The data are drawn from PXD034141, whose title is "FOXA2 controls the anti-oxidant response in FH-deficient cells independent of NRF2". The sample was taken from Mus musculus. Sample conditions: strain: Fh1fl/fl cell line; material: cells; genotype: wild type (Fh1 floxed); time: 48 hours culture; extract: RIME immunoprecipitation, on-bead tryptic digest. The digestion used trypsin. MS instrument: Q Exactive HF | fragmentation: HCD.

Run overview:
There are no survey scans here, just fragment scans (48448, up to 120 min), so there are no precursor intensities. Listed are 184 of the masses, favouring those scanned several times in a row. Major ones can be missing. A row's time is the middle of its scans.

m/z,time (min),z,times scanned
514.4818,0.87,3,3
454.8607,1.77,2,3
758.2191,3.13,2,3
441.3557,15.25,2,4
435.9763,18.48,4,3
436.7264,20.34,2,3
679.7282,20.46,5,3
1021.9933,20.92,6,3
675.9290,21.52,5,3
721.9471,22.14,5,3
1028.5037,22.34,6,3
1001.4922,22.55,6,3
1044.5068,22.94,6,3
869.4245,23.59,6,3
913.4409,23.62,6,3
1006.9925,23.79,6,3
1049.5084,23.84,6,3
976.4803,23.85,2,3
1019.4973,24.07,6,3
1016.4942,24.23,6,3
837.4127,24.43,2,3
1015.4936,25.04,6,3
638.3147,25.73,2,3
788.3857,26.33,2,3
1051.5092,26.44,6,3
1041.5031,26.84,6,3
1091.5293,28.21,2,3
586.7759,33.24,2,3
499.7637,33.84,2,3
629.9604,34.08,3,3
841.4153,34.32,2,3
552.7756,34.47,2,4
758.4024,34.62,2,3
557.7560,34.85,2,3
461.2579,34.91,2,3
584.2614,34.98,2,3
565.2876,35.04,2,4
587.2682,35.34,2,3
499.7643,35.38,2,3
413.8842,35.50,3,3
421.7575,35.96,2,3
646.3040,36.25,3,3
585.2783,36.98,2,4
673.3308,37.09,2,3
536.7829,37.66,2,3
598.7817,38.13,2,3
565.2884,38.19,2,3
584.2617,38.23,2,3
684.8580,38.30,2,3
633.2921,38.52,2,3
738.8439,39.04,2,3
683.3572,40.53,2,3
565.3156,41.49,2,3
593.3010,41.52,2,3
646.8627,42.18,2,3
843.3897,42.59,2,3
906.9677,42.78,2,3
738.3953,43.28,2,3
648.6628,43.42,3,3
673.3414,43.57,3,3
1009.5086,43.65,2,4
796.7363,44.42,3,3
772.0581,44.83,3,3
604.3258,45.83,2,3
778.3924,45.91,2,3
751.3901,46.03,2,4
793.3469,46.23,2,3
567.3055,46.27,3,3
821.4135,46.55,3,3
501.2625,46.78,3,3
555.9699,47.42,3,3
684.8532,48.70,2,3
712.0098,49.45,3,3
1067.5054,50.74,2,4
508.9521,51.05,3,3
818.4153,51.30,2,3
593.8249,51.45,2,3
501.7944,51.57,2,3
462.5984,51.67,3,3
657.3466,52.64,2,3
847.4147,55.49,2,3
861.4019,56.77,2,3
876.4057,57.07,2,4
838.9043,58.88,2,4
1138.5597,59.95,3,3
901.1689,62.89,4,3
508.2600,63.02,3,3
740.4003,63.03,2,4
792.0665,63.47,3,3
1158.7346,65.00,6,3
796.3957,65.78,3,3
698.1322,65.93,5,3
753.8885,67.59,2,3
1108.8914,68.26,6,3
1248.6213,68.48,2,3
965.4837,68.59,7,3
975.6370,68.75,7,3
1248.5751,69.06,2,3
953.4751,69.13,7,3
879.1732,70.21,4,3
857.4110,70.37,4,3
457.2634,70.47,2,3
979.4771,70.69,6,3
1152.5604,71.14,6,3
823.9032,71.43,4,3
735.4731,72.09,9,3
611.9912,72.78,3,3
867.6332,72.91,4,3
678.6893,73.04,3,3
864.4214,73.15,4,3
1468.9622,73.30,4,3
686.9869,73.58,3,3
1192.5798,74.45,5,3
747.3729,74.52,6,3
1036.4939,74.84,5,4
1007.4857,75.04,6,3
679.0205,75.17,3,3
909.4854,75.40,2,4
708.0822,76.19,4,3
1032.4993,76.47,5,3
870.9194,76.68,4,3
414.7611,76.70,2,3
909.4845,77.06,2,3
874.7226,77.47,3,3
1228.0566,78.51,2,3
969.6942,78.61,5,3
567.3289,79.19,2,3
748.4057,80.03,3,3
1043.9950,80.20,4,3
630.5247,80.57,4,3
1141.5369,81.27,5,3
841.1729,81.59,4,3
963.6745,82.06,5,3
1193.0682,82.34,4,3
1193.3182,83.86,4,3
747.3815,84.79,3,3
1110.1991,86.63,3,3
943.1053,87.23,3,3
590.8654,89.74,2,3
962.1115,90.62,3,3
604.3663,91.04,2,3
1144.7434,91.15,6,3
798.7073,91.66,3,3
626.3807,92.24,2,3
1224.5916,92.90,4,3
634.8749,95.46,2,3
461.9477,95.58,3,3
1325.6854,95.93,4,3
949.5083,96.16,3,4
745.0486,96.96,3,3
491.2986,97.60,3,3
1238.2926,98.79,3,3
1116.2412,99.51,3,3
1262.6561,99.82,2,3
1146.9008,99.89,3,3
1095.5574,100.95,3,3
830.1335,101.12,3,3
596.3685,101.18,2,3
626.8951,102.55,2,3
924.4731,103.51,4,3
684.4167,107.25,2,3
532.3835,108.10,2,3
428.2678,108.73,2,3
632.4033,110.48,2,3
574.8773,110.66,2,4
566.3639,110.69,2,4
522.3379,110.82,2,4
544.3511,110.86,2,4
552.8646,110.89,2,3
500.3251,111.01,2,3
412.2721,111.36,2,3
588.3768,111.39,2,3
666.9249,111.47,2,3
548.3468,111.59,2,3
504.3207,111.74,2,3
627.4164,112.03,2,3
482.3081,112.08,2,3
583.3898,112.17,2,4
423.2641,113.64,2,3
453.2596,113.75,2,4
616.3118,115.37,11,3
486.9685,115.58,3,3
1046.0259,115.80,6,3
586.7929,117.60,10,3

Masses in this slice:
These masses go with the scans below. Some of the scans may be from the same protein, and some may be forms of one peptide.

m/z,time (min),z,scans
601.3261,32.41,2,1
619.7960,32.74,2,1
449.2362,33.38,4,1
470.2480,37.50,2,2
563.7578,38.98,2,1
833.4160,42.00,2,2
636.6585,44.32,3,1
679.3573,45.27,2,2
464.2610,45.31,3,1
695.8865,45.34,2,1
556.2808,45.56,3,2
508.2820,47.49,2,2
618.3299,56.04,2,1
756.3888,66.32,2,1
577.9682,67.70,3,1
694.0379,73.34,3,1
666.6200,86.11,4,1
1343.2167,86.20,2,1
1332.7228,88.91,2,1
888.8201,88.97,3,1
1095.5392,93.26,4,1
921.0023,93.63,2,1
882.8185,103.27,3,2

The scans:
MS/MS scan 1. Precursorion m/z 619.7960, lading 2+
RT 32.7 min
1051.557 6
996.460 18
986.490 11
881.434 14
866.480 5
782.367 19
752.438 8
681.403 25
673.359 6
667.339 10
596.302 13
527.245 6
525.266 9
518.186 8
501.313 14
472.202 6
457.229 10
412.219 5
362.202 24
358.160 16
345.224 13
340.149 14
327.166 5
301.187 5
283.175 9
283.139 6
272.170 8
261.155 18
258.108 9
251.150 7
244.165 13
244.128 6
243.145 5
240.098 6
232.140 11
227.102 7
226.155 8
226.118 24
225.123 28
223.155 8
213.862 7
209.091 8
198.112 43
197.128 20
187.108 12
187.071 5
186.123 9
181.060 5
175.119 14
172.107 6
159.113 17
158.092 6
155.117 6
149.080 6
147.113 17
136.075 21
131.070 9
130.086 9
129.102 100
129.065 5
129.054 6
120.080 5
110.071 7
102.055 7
Explained peaks:
ion	m/z
y1 +K	147.113
y2 +N	261.155
y3 +T	362.202
y4 +Y	525.266
y5 +A	596.302
y6 +A	667.339
y7 +D	782.367
y8 +V	881.434
y9 +D	996.460
b2 +K(glut)D	358.160
b3 +V	457.229
y1-H2O	129.102
y1-NH3	130.086
y2-H2O	243.145
y2-NH3	244.128
b2-H2O	340.149
internal DAA	258.108
immonium Y	136.075
Peptide candidates:
1. K(glut)DVDAAYTNK - high, 90%
Protein: Keratin, type II cytoskeletal 7 (Krt7, Q9DCV7) (or a close relative)

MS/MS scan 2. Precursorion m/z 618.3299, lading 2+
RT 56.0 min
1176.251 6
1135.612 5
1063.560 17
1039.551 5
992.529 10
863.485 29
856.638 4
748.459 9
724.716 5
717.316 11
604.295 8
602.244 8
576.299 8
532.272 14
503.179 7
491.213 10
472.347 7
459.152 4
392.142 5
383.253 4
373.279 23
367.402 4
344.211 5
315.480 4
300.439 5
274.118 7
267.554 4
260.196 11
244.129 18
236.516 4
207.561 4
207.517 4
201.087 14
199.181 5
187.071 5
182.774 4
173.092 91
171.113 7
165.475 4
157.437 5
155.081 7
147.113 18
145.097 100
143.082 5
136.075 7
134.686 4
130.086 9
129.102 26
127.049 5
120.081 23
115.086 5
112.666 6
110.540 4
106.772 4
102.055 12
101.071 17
Explained peaks:
ion	m/z
y1 +K	147.113
y2 +L	260.196
y3 +L	373.279
y4 +V	472.347
y6 +EF	748.459
y7 +N(deam)	863.485
y8 +E	992.529
y9 +A	1063.560
b2 +TA	173.092
b3 +A	244.129
y1-H2O	129.102
y1-NH3	130.086
b2-H2O	155.081
a2	145.097
internal AA-CO	115.086
internal AA	143.082
internal AE	201.087
internal N(deam)EF	392.142
internal N(deam)EFV	491.213
immonium E	102.055
immonium F	120.081
Peptide candidates:
1. TAAEN(deam)EFVLLK - very high, 99%
Protein: Keratin, type II cytoskeletal 7 (Krt7, Q9DCV7) (or a close relative)

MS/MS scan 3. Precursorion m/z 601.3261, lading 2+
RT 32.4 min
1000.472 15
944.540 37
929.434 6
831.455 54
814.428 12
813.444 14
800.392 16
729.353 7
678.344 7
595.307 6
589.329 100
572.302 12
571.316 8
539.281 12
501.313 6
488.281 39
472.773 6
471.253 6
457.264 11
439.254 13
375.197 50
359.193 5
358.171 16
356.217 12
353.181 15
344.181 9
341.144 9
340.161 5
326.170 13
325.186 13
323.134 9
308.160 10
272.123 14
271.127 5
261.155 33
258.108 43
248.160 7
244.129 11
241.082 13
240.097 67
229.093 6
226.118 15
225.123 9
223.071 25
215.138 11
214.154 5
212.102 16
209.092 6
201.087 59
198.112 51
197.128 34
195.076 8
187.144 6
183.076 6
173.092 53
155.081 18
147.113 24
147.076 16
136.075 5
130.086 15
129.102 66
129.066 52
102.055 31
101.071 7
Explained peaks:
ion	m/z
y1 +K	147.113
y2 +N	261.155
y3 +N	375.197
y4 +L	488.281
y5 +T	589.329
y6 +K(glut)	831.455
y7 +I	944.540
y7^2	472.773
b2 +EQ	258.108
b7^2	471.253
y1-H2O	129.102
y1-NH3	130.086
y2-NH3	244.129
y3-NH3	358.171
y5-H2O	571.316
y5-NH3	572.302
y6-H2O	813.444
y6-NH3	814.428
b2-H2O	240.097
b2-NH3	241.082
b3-H2O	353.181
b4-H2O	595.307
a1	102.055
internal TL-CO	187.144
internal TL-H2O	197.128
internal TL	215.138
internal NN	229.093
internal K(glut)T-H2O	326.170
internal K(glut)T	344.181
internal IK(glut)	356.217
internal IK(glut)T-H2O	439.254
internal IK(glut)T	457.264
immonium Q	101.071
Peptide candidates:
1. EQIK(glut)TLNNK - high, 90%
Protein: Keratin, type II cytoskeletal 7 (Krt7, Q9DCV7) (or a close relative)

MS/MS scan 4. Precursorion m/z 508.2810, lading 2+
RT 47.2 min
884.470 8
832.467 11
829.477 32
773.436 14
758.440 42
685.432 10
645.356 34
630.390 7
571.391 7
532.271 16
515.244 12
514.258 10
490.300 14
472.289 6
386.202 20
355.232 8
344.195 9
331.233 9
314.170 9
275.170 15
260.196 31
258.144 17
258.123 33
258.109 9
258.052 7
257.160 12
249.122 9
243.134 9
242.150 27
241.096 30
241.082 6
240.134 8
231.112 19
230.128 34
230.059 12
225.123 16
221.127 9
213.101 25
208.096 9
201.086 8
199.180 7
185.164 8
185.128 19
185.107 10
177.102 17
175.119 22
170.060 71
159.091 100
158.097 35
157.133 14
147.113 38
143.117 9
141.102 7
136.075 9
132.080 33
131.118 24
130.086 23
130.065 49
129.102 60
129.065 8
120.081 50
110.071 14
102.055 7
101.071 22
Explained peaks:
ion	m/z
y1 +K	147.113
y2 +Q	275.170
y4 +QE	532.271
y5 +L	645.356
y6 +L	758.440
y7 +A	829.477
b2 +WA	258.123
y1-H2O	129.102
y1-NH3	130.086
y2-H2O	257.160
y2-NH3	258.144
y3-H2O	386.202
y4-H2O	514.258
y4-NH3	515.244
a2	230.128
internal LLQ	355.232
immonium Q	101.071
immonium E	102.055
immonium W	159.091
Peptide candidates:
1. WALLQEQK - very high, 99%
Protein: Keratin, type II cytoskeletal 7 (Krt7, Q9DCV7) (or a close relative)

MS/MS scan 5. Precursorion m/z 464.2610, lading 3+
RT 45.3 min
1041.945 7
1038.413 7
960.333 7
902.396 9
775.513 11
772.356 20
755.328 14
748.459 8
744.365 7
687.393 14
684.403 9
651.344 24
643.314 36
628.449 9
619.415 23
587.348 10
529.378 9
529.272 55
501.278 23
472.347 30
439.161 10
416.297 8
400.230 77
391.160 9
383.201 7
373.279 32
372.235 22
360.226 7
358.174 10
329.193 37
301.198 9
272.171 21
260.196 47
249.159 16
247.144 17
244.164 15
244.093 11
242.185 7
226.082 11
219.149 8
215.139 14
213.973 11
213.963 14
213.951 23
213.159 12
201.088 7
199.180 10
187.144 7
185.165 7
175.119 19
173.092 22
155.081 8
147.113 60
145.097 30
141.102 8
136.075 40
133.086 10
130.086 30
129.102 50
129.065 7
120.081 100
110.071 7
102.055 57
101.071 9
Relative to scan 2, the neutral mass is about 155.12 Da heavier. The peaks in common include that scan's y1, y2, y3, y4 and y6.
Explained peaks:
ion	m/z
y1 +K	147.113
y2 +L	260.196
y3 +L	373.279
y3^2	187.144
y4 +V	472.347
y5 +F	619.415
y6 +E	748.459
b3 +RTA	329.193
b4 +A	400.230
b5 +E	529.272
b6 +N	643.314
b7 +E	772.356
y1-H2O	129.102
y1-NH3	130.086
y2-H2O	242.185
b4-NH3	383.201
b7-NH3	755.328
b8-NH3	902.396
a3	301.198
a4	372.235
a5	501.278
a7	744.365
internal TA-CO	145.097
internal TA-H2O	155.081
internal TA	173.092
internal VL-CO	185.165
internal AE	201.088
internal VL	213.159
internal FV-CO	219.149
internal EN-H2O	226.082
internal EN	244.093
internal FV	247.144
internal FVL	360.226
internal NEF	391.160
immonium E	102.055
immonium F	120.081
Peptide candidates:
1. RTAAENEFVLLK - very high, 99%
Protein: Keratin, type II cytoskeletal 7 (Krt7, Q9DCV7) (or a close relative)

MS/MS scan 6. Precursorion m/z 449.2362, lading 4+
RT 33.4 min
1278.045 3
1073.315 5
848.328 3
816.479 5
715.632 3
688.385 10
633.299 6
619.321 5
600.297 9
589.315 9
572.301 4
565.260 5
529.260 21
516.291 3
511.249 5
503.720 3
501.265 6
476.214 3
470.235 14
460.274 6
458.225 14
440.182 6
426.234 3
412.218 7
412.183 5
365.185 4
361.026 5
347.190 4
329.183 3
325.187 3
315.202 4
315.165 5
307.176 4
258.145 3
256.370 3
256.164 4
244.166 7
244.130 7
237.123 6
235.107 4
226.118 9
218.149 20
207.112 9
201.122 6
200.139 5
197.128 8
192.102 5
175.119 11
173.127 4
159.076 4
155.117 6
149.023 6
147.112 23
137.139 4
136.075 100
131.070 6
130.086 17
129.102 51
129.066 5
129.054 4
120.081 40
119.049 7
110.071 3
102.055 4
Explained peaks:
ion	m/z
y1 +K	147.112
y2 +A	218.149
y3 +E	347.190
y4 +L	460.274
y5 +E	589.315
y6 +V	688.385
y7 +K	816.479
y9^2 +TN	516.291
b2 +KD	244.130
b4 +VD	458.225
b5 +A	529.260
b6 +A	600.297
y1-H2O	129.102
y1-NH3	130.086
y2-H2O	200.139
y2-NH3	201.122
y3-H2O	329.183
b2-H2O	226.118
b3-H2O	325.187
b5-H2O	511.249
a3	315.202
a5	501.265
a6	572.301
internal AY-CO	207.112
internal AY	235.107
immonium E	102.055
immonium Y	136.075
Peptide candidates:
1. KDVDAAYTNKVELEAK - very high, 99%
Protein: Keratin, type II cytoskeletal 7 (Krt7, Q9DCV7) (or a close relative)

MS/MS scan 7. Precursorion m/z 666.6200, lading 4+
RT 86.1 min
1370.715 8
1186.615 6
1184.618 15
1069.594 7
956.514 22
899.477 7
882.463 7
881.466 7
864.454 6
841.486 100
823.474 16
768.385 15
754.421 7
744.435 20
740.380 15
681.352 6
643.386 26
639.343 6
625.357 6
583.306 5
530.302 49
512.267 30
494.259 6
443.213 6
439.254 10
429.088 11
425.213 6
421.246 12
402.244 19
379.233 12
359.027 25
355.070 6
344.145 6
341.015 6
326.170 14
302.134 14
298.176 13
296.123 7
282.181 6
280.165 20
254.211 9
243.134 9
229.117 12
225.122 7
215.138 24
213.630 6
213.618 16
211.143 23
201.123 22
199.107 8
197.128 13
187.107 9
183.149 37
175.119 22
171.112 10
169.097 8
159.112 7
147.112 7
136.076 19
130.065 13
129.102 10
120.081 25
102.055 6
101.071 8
Explained peaks:
ion	m/z
y1 +R	175.119
y3 +QV	402.244
y4 +Q	530.302
y5 +I	643.386
y6 +T	744.435
y7 +P	841.486
y7^2	421.246
y8 +D	956.514
y9 +I	1069.594
y10 +D	1184.618
y12 +SV	1370.715
b2 +EI	243.134
b8	899.477
y7-H2O	823.474
b2-H2O	225.122
b3-H2O	326.170
b4-H2O	439.254
b6-H2O	681.352
b7-H2O	768.385
b8-H2O	881.466
b8-NH3	882.463
a1	102.055
a2	215.138
internal SV-CO	159.112
internal AP	169.097
internal PT-CO	171.112
internal PL-CO	183.149
internal SV	187.107
internal PT	199.107
internal SL	201.123
internal PL	211.143
internal DI	229.117
internal PLS-H2O	280.165
internal LAP	282.181
internal PLS	298.176
internal SVD	302.134
internal DID	344.145
internal VDID	443.213
internal PLSVD	512.267
internal PLSVDI	625.357
immonium Q	101.071
Peptide candidates:
1. EITINQSLLAPLSVDIDPTIQQVR - very high, 99%
Protein: Keratin, type II cytoskeletal 7 (Krt7, Q9DCV7) (or a close relative)

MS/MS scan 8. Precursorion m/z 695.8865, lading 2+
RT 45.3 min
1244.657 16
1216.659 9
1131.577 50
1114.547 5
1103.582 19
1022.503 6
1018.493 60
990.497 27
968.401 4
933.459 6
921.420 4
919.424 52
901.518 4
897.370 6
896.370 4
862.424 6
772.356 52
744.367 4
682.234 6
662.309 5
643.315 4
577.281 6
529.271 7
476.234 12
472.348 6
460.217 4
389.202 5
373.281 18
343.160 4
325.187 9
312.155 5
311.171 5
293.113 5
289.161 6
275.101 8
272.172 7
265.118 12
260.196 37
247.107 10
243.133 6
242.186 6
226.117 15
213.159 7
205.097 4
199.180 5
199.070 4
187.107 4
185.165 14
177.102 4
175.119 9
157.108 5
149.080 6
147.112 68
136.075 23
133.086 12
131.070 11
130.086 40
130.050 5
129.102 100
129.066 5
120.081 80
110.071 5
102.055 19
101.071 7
Same neutral mass as scan 5, at another charge and at about the same time. The peaks in common include scan 5's b5, b6, b7, y1, y2, y3 and y4.
Explained peaks:
ion	m/z
y1 +K	147.112
y2 +L	260.196
y3 +L	373.281
y4 +V	472.348
b5	529.271
b6 +N	643.315
b7 +E	772.356
b8 +F	919.424
b8^2	460.217
b9 +V	1018.493
b10 +L	1131.577
b11 +L	1244.657
y1-H2O	129.102
y1-NH3	130.086
y2-H2O	242.186
y11-H2O	1216.659
b10-NH3	1114.547
a9	990.497
a10	1103.582
internal VL-CO	185.165
internal VL	213.159
immonium E	102.055
immonium F	120.081
Peptide candidates:
1. RTAAENEFVLLK - very high, 99%
Protein: Keratin, type II cytoskeletal 7 (Krt7, Q9DCV7) (or a close relative)

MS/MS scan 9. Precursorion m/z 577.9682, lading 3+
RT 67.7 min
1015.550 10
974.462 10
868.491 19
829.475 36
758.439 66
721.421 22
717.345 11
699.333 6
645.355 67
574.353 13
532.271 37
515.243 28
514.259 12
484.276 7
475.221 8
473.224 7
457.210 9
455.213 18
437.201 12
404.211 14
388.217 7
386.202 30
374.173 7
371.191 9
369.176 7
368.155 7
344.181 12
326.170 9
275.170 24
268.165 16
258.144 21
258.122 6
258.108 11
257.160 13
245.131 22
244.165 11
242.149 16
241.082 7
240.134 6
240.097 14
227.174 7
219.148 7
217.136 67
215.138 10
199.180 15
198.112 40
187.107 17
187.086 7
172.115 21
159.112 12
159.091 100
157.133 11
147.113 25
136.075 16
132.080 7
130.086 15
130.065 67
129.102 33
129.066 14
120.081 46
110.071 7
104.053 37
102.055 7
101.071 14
Against scan 4, the neutral mass is about 716.34 Da heavier. Shared peaks include that scan's y1, y2, y4, y5, y6 and y7. Moved by the same mass: that scan's b2 to 974.462 (b7 here).
Explained peaks:
ion	m/z
y1 +K	147.113
y2 +Q	275.170
y3 +E	404.211
y4 +Q	532.271
y5 +L	645.355
y6 +L	758.439
y7 +A	829.475
y8 +W	1015.550
b2 +ML	245.131
b3 +E	374.173
b4 +T	475.221
b5 +K(glut)	717.345
b7 +WA	974.462
y1-H2O	129.102
y1-NH3	130.086
y2-H2O	257.160
y2-NH3	258.144
y3-H2O	386.202
y4-H2O	514.259
y4-NH3	515.243
b4-H2O	457.210
b5-H2O	699.333
a2	217.136
internal LL-CO	199.180
internal LL	227.174
internal QE-H2O	240.097
internal LQ	242.149
internal QE	258.108
internal WA	258.122
internal TK(glut)-H2O	326.170
internal TK(glut)	344.181
internal LQE	371.191
internal ETK(glut)-H2O	455.213
internal ETK(glut)	473.224
internal LLQE	484.276
immonium Q	101.071
immonium E	102.055
immonium M	104.053
immonium W	159.091
Peptide candidates:
1. MLETK(glut)WALLQEQK - high, 90%
Protein: Keratin, type II cytoskeletal 7 (Krt7, Q9DCV7) (or a close relative)

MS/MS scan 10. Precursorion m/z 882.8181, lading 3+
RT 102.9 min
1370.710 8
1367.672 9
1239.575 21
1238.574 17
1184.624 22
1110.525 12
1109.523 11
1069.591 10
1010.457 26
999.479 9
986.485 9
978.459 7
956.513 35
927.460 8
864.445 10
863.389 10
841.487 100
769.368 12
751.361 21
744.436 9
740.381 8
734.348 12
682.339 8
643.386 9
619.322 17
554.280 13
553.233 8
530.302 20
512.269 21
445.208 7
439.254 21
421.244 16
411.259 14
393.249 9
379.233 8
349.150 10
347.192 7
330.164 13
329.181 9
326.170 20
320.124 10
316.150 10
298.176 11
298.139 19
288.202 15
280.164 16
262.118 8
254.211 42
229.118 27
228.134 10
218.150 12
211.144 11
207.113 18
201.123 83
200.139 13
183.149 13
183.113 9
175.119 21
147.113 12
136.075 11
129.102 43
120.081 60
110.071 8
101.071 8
Compared with scan 7, the neutral mass is about 17.02 Da lighter. Recurring here: scan 7's y4, y5, y6, y7, y7^2, y8, y9 and y10.
Explained peaks:
ion	m/z
y1 +R	175.119
y4 +QQV	530.302
y5 +I	643.386
y6 +T	744.436
y7 +P	841.487
y7^2	421.244
y8 +D	956.513
y9 +I	1069.591
y10 +D	1184.624
b5	554.280
b6 +Q	682.339
b7 +S	769.368
b3-H2O	326.170
b4-H2O	439.254
b7-H2O	751.361
b8-H2O	864.445
internal PLS-H2O	280.164
internal PLS	298.176
internal QSL	329.181
internal PLSVD	512.269
immonium Q	101.071
Peptide candidates:
1. EITIN(-nh3)QSLLAPLSVDIDPTIQQVR - moderate, 65%
2. EITINQ(-nh3)SLLAPLSVDIDPTIQQVR - very low, 5%
Protein: Keratin, type II cytoskeletal 7 (Krt7, Q9DCV7) (or a close relative), if the peptide is right

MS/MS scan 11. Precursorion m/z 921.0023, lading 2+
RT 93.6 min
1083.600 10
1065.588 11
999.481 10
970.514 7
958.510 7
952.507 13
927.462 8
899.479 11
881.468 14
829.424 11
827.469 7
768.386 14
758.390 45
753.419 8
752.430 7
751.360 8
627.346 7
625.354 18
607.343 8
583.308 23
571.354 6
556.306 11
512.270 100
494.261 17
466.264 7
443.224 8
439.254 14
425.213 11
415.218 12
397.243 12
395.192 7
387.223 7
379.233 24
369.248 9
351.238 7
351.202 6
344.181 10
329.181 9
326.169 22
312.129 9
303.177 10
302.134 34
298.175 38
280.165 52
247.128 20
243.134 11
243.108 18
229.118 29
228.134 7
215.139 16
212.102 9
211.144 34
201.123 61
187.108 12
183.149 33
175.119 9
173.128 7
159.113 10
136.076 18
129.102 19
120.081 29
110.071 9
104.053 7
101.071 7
Relative to scan 7, the neutral mass is about 822.46 Da lighter. Shared peaks include scan 7's b2 and b8. Shifted by that mass: that scan's y9 to 247.128 (y2 here).
Explained peaks:
ion	m/z
y2 +ID	247.128
y7	758.390
y8 +A	829.424
b2 +EI	243.134
b3 +T	344.181
b8	899.479
b10 +LA	1083.600
y2-H2O	229.118
b3-H2O	326.169
b4-H2O	439.254
b7-H2O	768.386
b8-H2O	881.468
b10-H2O	1065.588
a2	215.139
internal PLS-H2O	280.165
internal PLS	298.175
internal SVD	302.134
internal TIN	329.181
internal PLSV	397.243
internal LSVD	415.218
internal INQS	443.224
internal PLSVD	512.270
internal PLSVDI	625.354
immonium Q	101.071
Peptide candidates:
1. EITINQSLLAPLSVDID - high, 90%
Protein: Keratin, type II cytoskeletal 7 (Krt7, Q9DCV7) (or a close relative)

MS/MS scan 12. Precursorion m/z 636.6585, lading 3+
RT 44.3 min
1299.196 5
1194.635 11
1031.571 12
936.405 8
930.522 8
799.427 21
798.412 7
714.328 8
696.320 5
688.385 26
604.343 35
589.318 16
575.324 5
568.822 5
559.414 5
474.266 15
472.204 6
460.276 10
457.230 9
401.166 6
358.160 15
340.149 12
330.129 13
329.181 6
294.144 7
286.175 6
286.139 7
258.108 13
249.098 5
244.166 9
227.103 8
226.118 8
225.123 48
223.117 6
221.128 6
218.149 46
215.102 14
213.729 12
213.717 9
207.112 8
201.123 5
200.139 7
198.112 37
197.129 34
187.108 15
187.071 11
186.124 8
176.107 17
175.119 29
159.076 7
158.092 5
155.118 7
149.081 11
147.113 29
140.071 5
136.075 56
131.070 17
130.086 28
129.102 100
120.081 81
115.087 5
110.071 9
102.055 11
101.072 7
Against scan 6, the neutral mass is about 114.04 Da heavier. Recurring here: that scan's y1, y2, y4, y5 and y6. Shifted by that mass: scan 6's b2 to 358.160, b6 to 714.328, y7 to 930.522 (y8 here).
Explained peaks:
ion	m/z
y1 +K	147.113
y2 +A	218.149
y4 +LE	460.276
y5 +E	589.318
y6 +V	688.385
y8 +NK	930.522
y9 +T	1031.571
y10 +Y	1194.635
b2 +K(glut)D	358.160
b3 +V	457.230
b6 +DAA	714.328
y1-H2O	129.102
y1-NH3	130.086
y2-H2O	200.139
y2-NH3	201.123
y3-H2O	329.181
b2-H2O	340.149
b6-H2O	696.320
internal DAA	258.108
internal VDA	286.139
internal DVD	330.129
internal DVDA	401.166
immonium E	102.055
immonium Y	136.075
Peptide candidates:
1. K(glut)DVDAAYTNKVELEAK - high, 90%
Protein: Keratin, type II cytoskeletal 7 (Krt7, Q9DCV7) (or a close relative)

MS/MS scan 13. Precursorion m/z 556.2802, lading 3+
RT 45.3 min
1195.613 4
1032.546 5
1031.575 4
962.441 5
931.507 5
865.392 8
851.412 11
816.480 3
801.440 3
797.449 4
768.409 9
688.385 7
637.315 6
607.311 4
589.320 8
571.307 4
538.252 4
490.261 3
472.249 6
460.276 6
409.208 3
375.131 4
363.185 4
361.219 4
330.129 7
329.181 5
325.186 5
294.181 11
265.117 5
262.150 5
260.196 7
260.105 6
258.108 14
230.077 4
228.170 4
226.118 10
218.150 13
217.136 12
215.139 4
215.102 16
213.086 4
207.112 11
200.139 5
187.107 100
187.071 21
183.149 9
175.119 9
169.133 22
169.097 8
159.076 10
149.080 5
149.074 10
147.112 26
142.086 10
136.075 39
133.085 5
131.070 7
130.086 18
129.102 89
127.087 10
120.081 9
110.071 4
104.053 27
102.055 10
Relative to scan 6, this peptide measures about 127.10 Da lighter. The peaks in common include that scan's y1, y2, y4, y5, y6 and y7.
Explained peaks:
ion	m/z
y1 +K	147.112
y2 +A	218.150
y4 +LE	460.276
y5 +E	589.320
y6 +V	688.385
y7 +K	816.480
y8 +N(deam)	931.507
y9 +T	1032.546
y10 +Y	1195.613
b2 +DV	215.102
b3 +D	330.129
y1-H2O	129.102
y1-NH3	130.086
y2-H2O	200.139
y3-H2O	329.181
y5-H2O	571.307
a2	187.107
internal DAA	258.108
immonium E	102.055
immonium Y	136.075
Peptide candidates:
1. DVDAAYTN(deam)KVELEAK - high, 85%
2. DVDAAYTNKVELEAK as its M+1 isotope - very low, 10%
Protein: Keratin, type II cytoskeletal 7 (Krt7, Q9DCV7) (or a close relative)

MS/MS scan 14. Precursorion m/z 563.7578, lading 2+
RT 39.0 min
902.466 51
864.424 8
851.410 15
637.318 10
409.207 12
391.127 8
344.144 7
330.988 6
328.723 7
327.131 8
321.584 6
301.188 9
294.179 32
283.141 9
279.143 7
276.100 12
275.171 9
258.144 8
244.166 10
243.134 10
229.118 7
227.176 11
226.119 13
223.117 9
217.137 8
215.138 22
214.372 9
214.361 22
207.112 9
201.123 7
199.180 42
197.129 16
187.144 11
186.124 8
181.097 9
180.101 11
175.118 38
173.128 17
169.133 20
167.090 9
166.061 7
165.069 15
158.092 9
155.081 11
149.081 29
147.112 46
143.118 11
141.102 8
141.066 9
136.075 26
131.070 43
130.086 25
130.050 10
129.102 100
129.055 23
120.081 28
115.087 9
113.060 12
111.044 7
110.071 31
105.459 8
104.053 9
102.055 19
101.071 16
Explained peaks:
ion	m/z
y1 +K	147.112
y2 +F	294.179
y3 +D	409.207
y5 +VE	637.318
y7 +DV	851.410
b2 +M(ox)Q	276.100
b3 +D	391.127
y1-H2O	129.102
y1-NH3	130.086
b3-CH4SO	327.131
immonium Q	101.071
immonium E	102.055
immonium M	104.053
immonium F	120.081
Peptide candidates:
1. M(ox)QDVVEDFK - very high, 99%
Protein: Keratin, type II cytoskeletal 7 (Krt7, Q9DCV7) (or a close relative)

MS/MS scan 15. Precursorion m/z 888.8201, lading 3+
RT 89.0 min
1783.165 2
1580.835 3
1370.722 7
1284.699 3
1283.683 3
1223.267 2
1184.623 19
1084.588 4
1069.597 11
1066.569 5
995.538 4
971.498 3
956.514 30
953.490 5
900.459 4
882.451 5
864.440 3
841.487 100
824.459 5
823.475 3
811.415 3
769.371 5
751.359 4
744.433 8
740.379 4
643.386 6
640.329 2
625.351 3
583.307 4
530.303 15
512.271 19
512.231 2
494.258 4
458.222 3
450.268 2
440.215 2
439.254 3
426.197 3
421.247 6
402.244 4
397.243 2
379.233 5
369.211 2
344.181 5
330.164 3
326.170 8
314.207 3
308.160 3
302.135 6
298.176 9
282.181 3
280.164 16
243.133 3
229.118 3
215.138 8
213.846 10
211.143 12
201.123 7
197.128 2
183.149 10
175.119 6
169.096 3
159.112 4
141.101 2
Relative to scan 7, this peptide measures about 0.99 Da heavier. Shared peaks include that scan's y5, y6, y7, y7^2, y8, y9, y10 and y12. Moved by the same mass: scan 7's b8 to 900.459.
Explained peaks:
ion	m/z
y1 +R	175.119
y3 +QV	402.244
y4 +Q	530.303
y5 +I	643.386
y6 +T	744.433
y7 +P	841.487
y7^2	421.247
y8 +D	956.514
y9 +I	1069.597
y10 +D	1184.623
y11 +V	1283.683
y12 +S	1370.722
b2 +EI	243.133
b3 +T	344.181
b8	900.459
b10 +LA	1084.588
y7-H2O	823.475
y7-NH3	824.459
b3-H2O	326.170
b4-H2O	439.254
b7-H2O	769.371
b8-H2O	882.451
b9-H2O	995.538
b10-H2O	1066.569
a2	215.138
internal AP-CO	141.101
internal AP	169.096
internal PL-CO	183.149
internal SL	201.123
internal PL	211.143
internal IN(deam)	229.118
internal PLS-H2O	280.164
internal LAP	282.181
internal PLS	298.176
internal SVD	302.135
internal SLL	314.207
internal TIN(deam)	330.164
internal APLS	369.211
internal PLSV	397.243
internal TIN(deam)Q	458.222
internal PLSVD	512.271
internal PLSVDI	625.351
Peptide candidates:
1. EITIN(deam)QSLLAPLSVDIDPTIQQVR - moderate, 65%
2. EITINQ(deam)SLLAPLSVDIDPTIQQVR - very low, 30%
Protein: Keratin, type II cytoskeletal 7 (Krt7, Q9DCV7) (or a close relative)

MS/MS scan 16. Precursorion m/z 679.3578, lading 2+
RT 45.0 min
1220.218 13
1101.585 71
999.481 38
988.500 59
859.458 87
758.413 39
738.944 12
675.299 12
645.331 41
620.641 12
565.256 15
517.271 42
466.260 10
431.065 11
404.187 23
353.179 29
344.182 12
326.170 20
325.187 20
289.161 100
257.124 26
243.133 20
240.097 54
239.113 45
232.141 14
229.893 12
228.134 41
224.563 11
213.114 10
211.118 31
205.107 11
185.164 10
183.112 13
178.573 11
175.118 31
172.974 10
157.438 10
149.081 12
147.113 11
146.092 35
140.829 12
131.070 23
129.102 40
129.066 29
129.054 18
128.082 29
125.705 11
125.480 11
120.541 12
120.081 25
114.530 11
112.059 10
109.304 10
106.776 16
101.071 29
Explained peaks:
ion	m/z
y1 +R	175.118
y2 +G	232.141
y3 +G	289.161
y4 +D	404.187
y5 +L	517.271
y6 +Q	645.331
y7 +L	758.413
y8 +T	859.458
y9 +E	988.500
y10 +L	1101.585
b2 +QQ	257.124
b2-H2O	239.113
b2-NH3	240.097
b3-NH3	353.179
a1	101.071
internal LE	243.133
internal LET-H2O	326.170
internal LET	344.182
Peptide candidates:
1. QQLETLQLDGGR - very high, 99%
Protein: Keratin, type II cytoskeletal 7 (Krt7, Q9DCV7) (or a close relative)

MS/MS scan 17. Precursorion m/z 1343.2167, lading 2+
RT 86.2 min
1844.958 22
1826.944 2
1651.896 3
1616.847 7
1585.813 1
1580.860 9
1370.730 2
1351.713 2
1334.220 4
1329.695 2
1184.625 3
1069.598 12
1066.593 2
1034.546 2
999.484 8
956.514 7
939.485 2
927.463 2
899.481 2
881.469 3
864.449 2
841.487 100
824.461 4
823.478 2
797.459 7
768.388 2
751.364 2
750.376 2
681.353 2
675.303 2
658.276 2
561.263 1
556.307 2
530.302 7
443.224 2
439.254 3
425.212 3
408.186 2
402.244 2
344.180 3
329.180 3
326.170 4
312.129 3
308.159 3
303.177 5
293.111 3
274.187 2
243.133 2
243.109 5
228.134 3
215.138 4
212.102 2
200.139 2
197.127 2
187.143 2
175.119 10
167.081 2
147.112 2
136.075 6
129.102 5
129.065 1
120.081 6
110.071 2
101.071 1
Explained peaks: no assignments
Peptide candidates: not identified

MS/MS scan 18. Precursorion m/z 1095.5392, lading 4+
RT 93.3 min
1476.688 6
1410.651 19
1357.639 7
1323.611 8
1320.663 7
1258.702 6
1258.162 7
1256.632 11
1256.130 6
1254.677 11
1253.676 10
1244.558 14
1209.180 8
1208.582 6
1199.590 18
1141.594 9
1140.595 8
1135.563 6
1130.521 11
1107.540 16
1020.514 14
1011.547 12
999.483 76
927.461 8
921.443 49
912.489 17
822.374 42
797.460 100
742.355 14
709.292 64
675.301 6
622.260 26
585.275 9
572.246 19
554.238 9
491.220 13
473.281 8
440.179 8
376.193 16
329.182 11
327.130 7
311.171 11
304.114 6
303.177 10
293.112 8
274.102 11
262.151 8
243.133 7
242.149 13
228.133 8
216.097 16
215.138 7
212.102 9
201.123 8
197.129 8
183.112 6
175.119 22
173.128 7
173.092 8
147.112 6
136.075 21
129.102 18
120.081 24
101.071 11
Explained peaks:
ion	m/z
y1 +R	175.119
y2 +S	262.151
y3 +N	376.193
y4 +D	491.220
y5 +M	622.260
y6 +S	709.292
y7 +L	822.374
y8 +V	921.443
y9 +V	1020.514
y10 +S	1107.540
y11 +T	1208.582
y12 +D	1323.611
y13 +S	1410.651
b3 +ADS	274.102
b21^2	1199.590
b22^2 +L	1256.130
internal SDT	304.114
internal SLQ-H2O	311.171
internal SLQ	329.182
immonium Q	101.071
immonium F	120.081
b22^2 13C	1256.632
Peptide candidates:
1. ADSLQDEINFLKTLHETELAELQSQISDTSVVLSMDNSR as its M+2 isotope - moderate, 65%
2. ADSLQDEINFLKTLHETELAELQ(deam)SQISDTSVVLSMDNSR as its M+1 isotope - very low, 10%
3. ADSLQDEIN(deam)FLKTLHETELAELQSQISDTSVVLSMDNSR as its M+1 isotope - very low, 10%
Protein: Keratin, type II cytoskeletal 7 (Krt7, Q9DCV7) (or a close relative)

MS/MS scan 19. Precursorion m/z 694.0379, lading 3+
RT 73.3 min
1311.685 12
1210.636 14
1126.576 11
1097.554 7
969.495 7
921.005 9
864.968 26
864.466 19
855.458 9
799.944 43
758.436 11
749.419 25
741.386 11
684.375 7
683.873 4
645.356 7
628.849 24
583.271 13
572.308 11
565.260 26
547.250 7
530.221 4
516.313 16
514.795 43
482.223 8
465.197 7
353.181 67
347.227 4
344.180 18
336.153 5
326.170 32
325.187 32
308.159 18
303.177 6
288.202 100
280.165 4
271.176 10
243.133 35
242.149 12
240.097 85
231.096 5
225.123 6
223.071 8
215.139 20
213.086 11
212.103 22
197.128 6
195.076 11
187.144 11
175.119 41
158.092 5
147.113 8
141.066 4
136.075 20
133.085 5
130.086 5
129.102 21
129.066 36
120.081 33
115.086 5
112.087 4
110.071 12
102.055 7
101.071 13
Explained peaks:
ion	m/z
y1 +R	175.119
y2 +L	288.202
y4 +VE	516.313
y5 +E	645.356
y6 +L	758.436
y9^2 +GGR	514.795
y10^2 +D	572.308
y11^2 +L	628.849
y13^2 +LQ	749.419
y14^2 +T	799.944
y15^2 +E	864.466
y16^2 +L	921.005
b2 +(pyro)-QQ	240.097
b3 +L	353.181
b4 +E	482.223
b5 +T	583.271
y1-NH3	158.092
y2-NH3	271.176
y10-NH3	1126.576
y12-H2O^2	683.873
y15-H2O^2	855.458
b2-NH3	223.071
b3-NH3	336.153
b4-NH3	465.197
b5-H2O	565.260
a2	212.103
a3	325.187
internal TL-CO	187.144
internal TL-H2O	197.128
internal ET-H2O	213.086
internal TL	215.139
internal LE-H2O	225.123
internal ET	231.096
internal QL	242.149
internal LE	243.133
internal LET-H2O	326.170
internal LET	344.180
immonium Q	101.071
immonium E	102.055
immonium R-NH3	112.087
y12-H2O^2 13C	684.375
y15^2 13C	864.968
Peptide candidates:
1. (pyro)-QQLETLQLDGGRLEVELR - very high, 99%
Protein: Keratin, type II cytoskeletal 7 (Krt7, Q9DCV7) (or a close relative)

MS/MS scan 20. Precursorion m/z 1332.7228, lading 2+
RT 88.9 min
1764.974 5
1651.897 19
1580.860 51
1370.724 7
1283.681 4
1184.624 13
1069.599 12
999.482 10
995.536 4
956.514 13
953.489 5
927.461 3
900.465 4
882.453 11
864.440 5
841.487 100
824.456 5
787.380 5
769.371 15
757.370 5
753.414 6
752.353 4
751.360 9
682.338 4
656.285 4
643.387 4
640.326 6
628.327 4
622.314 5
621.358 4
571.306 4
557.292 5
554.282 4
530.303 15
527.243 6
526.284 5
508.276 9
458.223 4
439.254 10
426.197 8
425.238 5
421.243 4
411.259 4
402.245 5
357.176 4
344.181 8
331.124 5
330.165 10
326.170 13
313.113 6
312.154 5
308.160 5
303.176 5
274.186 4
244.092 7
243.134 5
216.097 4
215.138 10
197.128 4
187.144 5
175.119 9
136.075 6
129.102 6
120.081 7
Against scan 7, this peptide measures about 0.98 Da heavier. Recurring here: scan 7's y3, y4, y5, y7, y8, y9, y10 and y12. Shifted by that mass: scan 7's b8 to 900.465.
Explained peaks:
ion	m/z
y1 +R	175.119
y2 +V	274.186
y3 +Q	402.245
y4 +Q	530.303
y5 +I	643.387
y7 +PT	841.487
y8 +D	956.514
y9 +I	1069.599
y10 +D	1184.624
y11 +V	1283.681
y12 +S	1370.724
y14 +PL	1580.860
y15 +A	1651.897
y16 +L	1764.974
b2 +EI	243.134
b3 +T	344.181
b5 +IN	571.306
b7 +Q(deam)S	787.380
b8 +L	900.465
y7-NH3	824.456
b3-H2O	326.170
b4-H2O	439.254
b5-NH3	554.282
b6-H2O	682.338
b7-H2O	769.371
b8-H2O	882.453
b9-H2O	995.536
a2	215.138
internal NQ(deam)-CO	216.097
internal NQ(deam)	244.092
internal Q(deam)SL-H2O	312.154
internal NQ(deam)S-H2O	313.113
internal Q(deam)SL	330.165
internal NQ(deam)S	331.124
internal INQ(deam)	357.176
internal TINQ(deam)	458.223
Peptide candidates:
1. EITINQ(deam)SLLAPLSVDIDPTIQQVR - low, 60%
2. EITIN(deam)QSLLAPLSVDIDPTIQQVR - low, 40%
Protein: Keratin, type II cytoskeletal 7 (Krt7, Q9DCV7) (or a close relative)

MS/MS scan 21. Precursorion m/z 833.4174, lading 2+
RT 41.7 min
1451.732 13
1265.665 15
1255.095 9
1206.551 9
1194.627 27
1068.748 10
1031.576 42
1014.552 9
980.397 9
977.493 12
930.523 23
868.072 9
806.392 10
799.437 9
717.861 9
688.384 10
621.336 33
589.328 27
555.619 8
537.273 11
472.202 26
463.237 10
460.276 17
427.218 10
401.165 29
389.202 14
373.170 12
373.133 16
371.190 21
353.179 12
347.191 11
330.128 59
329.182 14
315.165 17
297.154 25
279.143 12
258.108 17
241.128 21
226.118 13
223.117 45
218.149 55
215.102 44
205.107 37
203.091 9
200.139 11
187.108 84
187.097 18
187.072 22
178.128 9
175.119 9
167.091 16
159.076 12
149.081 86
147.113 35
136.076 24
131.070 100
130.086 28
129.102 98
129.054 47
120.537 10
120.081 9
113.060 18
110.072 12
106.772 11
Relative to scan 13, the neutral mass is about 1.00 Da lighter. Recurring here: scan 13's b2, b3, y1, y2, y4 and y6. Shifted by that mass: that scan's y8 to 930.523, y10 to 1194.627.
Explained peaks:
ion	m/z
y1 +K	147.113
y2 +A	218.149
y3 +E	347.191
y4 +L	460.276
y6 +VE	688.384
y8 +NK	930.523
y9 +T	1031.576
y10 +Y	1194.627
y11 +A	1265.665
y13 +DA	1451.732
b2 +DV	215.102
b3 +D	330.128
b4 +A	401.165
b5 +A	472.202
b11	1206.551
y1-H2O	129.102
y1-NH3	130.086
y2-H2O	200.139
y3-H2O	329.182
y9-NH3	1014.552
y13-NH3^2	717.861
a2	187.108
a4	373.170
internal DA-CO	159.076
internal DA	187.072
internal DAA	258.108
immonium Y	136.076
Peptide candidates:
1. DVDAAYTNKVELEAK - very high, 99%
Protein: Keratin, type II cytoskeletal 7 (Krt7, Q9DCV7) (or a close relative)

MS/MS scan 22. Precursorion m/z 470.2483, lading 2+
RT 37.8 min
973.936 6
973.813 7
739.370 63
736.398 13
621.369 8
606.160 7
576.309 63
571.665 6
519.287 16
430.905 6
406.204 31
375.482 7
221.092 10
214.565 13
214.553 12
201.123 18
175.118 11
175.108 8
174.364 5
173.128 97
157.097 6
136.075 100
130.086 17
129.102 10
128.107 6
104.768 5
Explained peaks:
ion	m/z
y1 +R	175.118
y4 +GSS	406.204
y5 +L	519.287
y6 +G	576.309
y7 +Y	739.370
b2 +SL	201.123
a2	173.128
internal YG	221.092
immonium Y	136.075
Peptide candidates:
1. SLYGLGSSR - very high, 99%
Protein: Keratin, type II cytoskeletal 7 (Krt7, Q9DCV7) (or a close relative)

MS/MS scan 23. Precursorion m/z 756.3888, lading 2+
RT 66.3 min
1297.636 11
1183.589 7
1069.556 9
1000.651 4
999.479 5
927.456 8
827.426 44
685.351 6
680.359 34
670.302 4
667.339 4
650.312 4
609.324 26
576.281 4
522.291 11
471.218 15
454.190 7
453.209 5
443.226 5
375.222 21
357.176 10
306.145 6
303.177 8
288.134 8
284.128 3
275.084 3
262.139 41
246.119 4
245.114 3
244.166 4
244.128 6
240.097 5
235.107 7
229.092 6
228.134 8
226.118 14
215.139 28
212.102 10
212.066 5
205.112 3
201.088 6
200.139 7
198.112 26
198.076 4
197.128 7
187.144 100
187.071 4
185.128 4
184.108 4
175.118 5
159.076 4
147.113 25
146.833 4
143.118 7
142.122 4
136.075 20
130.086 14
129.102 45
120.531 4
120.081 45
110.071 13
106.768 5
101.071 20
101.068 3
Explained peaks:
ion	m/z
y1 +K	147.113
y2 +D	262.139
y3 +I	375.222
y4 +F	522.291
y5 +S	609.324
y6 +A	680.359
y7 +F	827.426
y8 +K(glut)	1069.556
y9 +N	1183.589
y10 +N	1297.636
b2 +TL	215.139
b4 +NN	443.226
b5 +K(glut)	685.351
y1-H2O	129.102
y1-NH3	130.086
y2-H2O	244.128
y2-NH3	245.114
b2-H2O	197.128
b5-H2O	667.339
a2	187.144
internal AS	159.076
internal LN-CO	200.139
internal LN	228.134
internal NN	229.092
internal SF	235.107
internal FAS-H2O	288.134
internal FAS	306.145
internal NK(glut)	357.176
internal FASF	453.209
internal NNK(glut)	471.218
immonium F	120.081
Peptide candidates:
1. TLNNK(glut)FASFIDK - high, 90%
Protein: Keratin, type II cytoskeletal 7 (Krt7, Q9DCV7) (or a close relative)

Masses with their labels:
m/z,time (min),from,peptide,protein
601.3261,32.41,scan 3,EQIK(glut)TLNNK,Krt7 (or a close relative)
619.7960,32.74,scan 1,K(glut)DVDAAYTNK,Krt7 (or a close relative)
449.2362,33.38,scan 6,KDVDAAYTNKVELEAK,Krt7 (or a close relative)
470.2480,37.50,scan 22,SLYGLGSSR,Krt7 (or a close relative)
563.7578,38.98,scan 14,M(ox)QDVVEDFK,Krt7 (or a close relative)
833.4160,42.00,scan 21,DVDAAYTNKVELEAK,Krt7 (or a close relative)
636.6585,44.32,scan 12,K(glut)DVDAAYTNKVELEAK,Krt7 (or a close relative)
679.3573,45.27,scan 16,QQLETLQLDGGR,Krt7 (or a close relative)
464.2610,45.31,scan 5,RTAAENEFVLLK,Krt7 (or a close relative)
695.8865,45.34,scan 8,RTAAENEFVLLK,Krt7 (or a close relative)
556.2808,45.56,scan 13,DVDAAYTN(deam)KVELEAK,Krt7 (or a close relative)
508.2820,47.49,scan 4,WALLQEQK,Krt7 (or a close relative)
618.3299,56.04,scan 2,TAAEN(deam)EFVLLK,Krt7 (or a close relative)
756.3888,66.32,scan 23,TLNNK(glut)FASFIDK,Krt7 (or a close relative)
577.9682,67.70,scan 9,MLETK(glut)WALLQEQK,Krt7 (or a close relative)
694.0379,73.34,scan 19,(pyro)-QQLETLQLDGGRLEVELR,Krt7 (or a close relative)
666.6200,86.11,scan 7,EITINQSLLAPLSVDIDPTIQQVR,Krt7 (or a close relative)
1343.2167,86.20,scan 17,unlabelled,-
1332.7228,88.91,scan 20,EITINQ(deam)SLLAPLSVDIDPTIQQVR (site uncertain),Krt7 (or a close relative)
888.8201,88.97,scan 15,EITIN(deam)QSLLAPLSVDIDPTIQQVR (site uncertain),Krt7 (or a close relative)
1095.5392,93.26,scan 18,ADSLQDEINFLKTLHETELAELQSQISDTSVVLSMDNSR as its M+2 isotope (uncertain),Krt7 (or a close relative)
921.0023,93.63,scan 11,EITINQSLLAPLSVDID,Krt7 (or a close relative)
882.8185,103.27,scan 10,EITIN(-nh3)QSLLAPLSVDIDPTIQQVR (uncertain),"Krt7 (or a close relative), if the peptide is right"

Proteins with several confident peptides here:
- Scans 1, 2, 3, 4, 5, 6, 7, 8, 9, 11, 12, 13, 14, 15, 16, 18, 19, 20, 21, 22 and 23: 16 peptides of Keratin, type II cytoskeletal 7 (Krt7, Q9DCV7). These scans cover residues 32-40, 59-82, 87-102, 112-124, 144-161, 163-171 and 181-247 of its 457 residues. 4 of the peptides could also come from a close relative. Scan 10 may belong here too.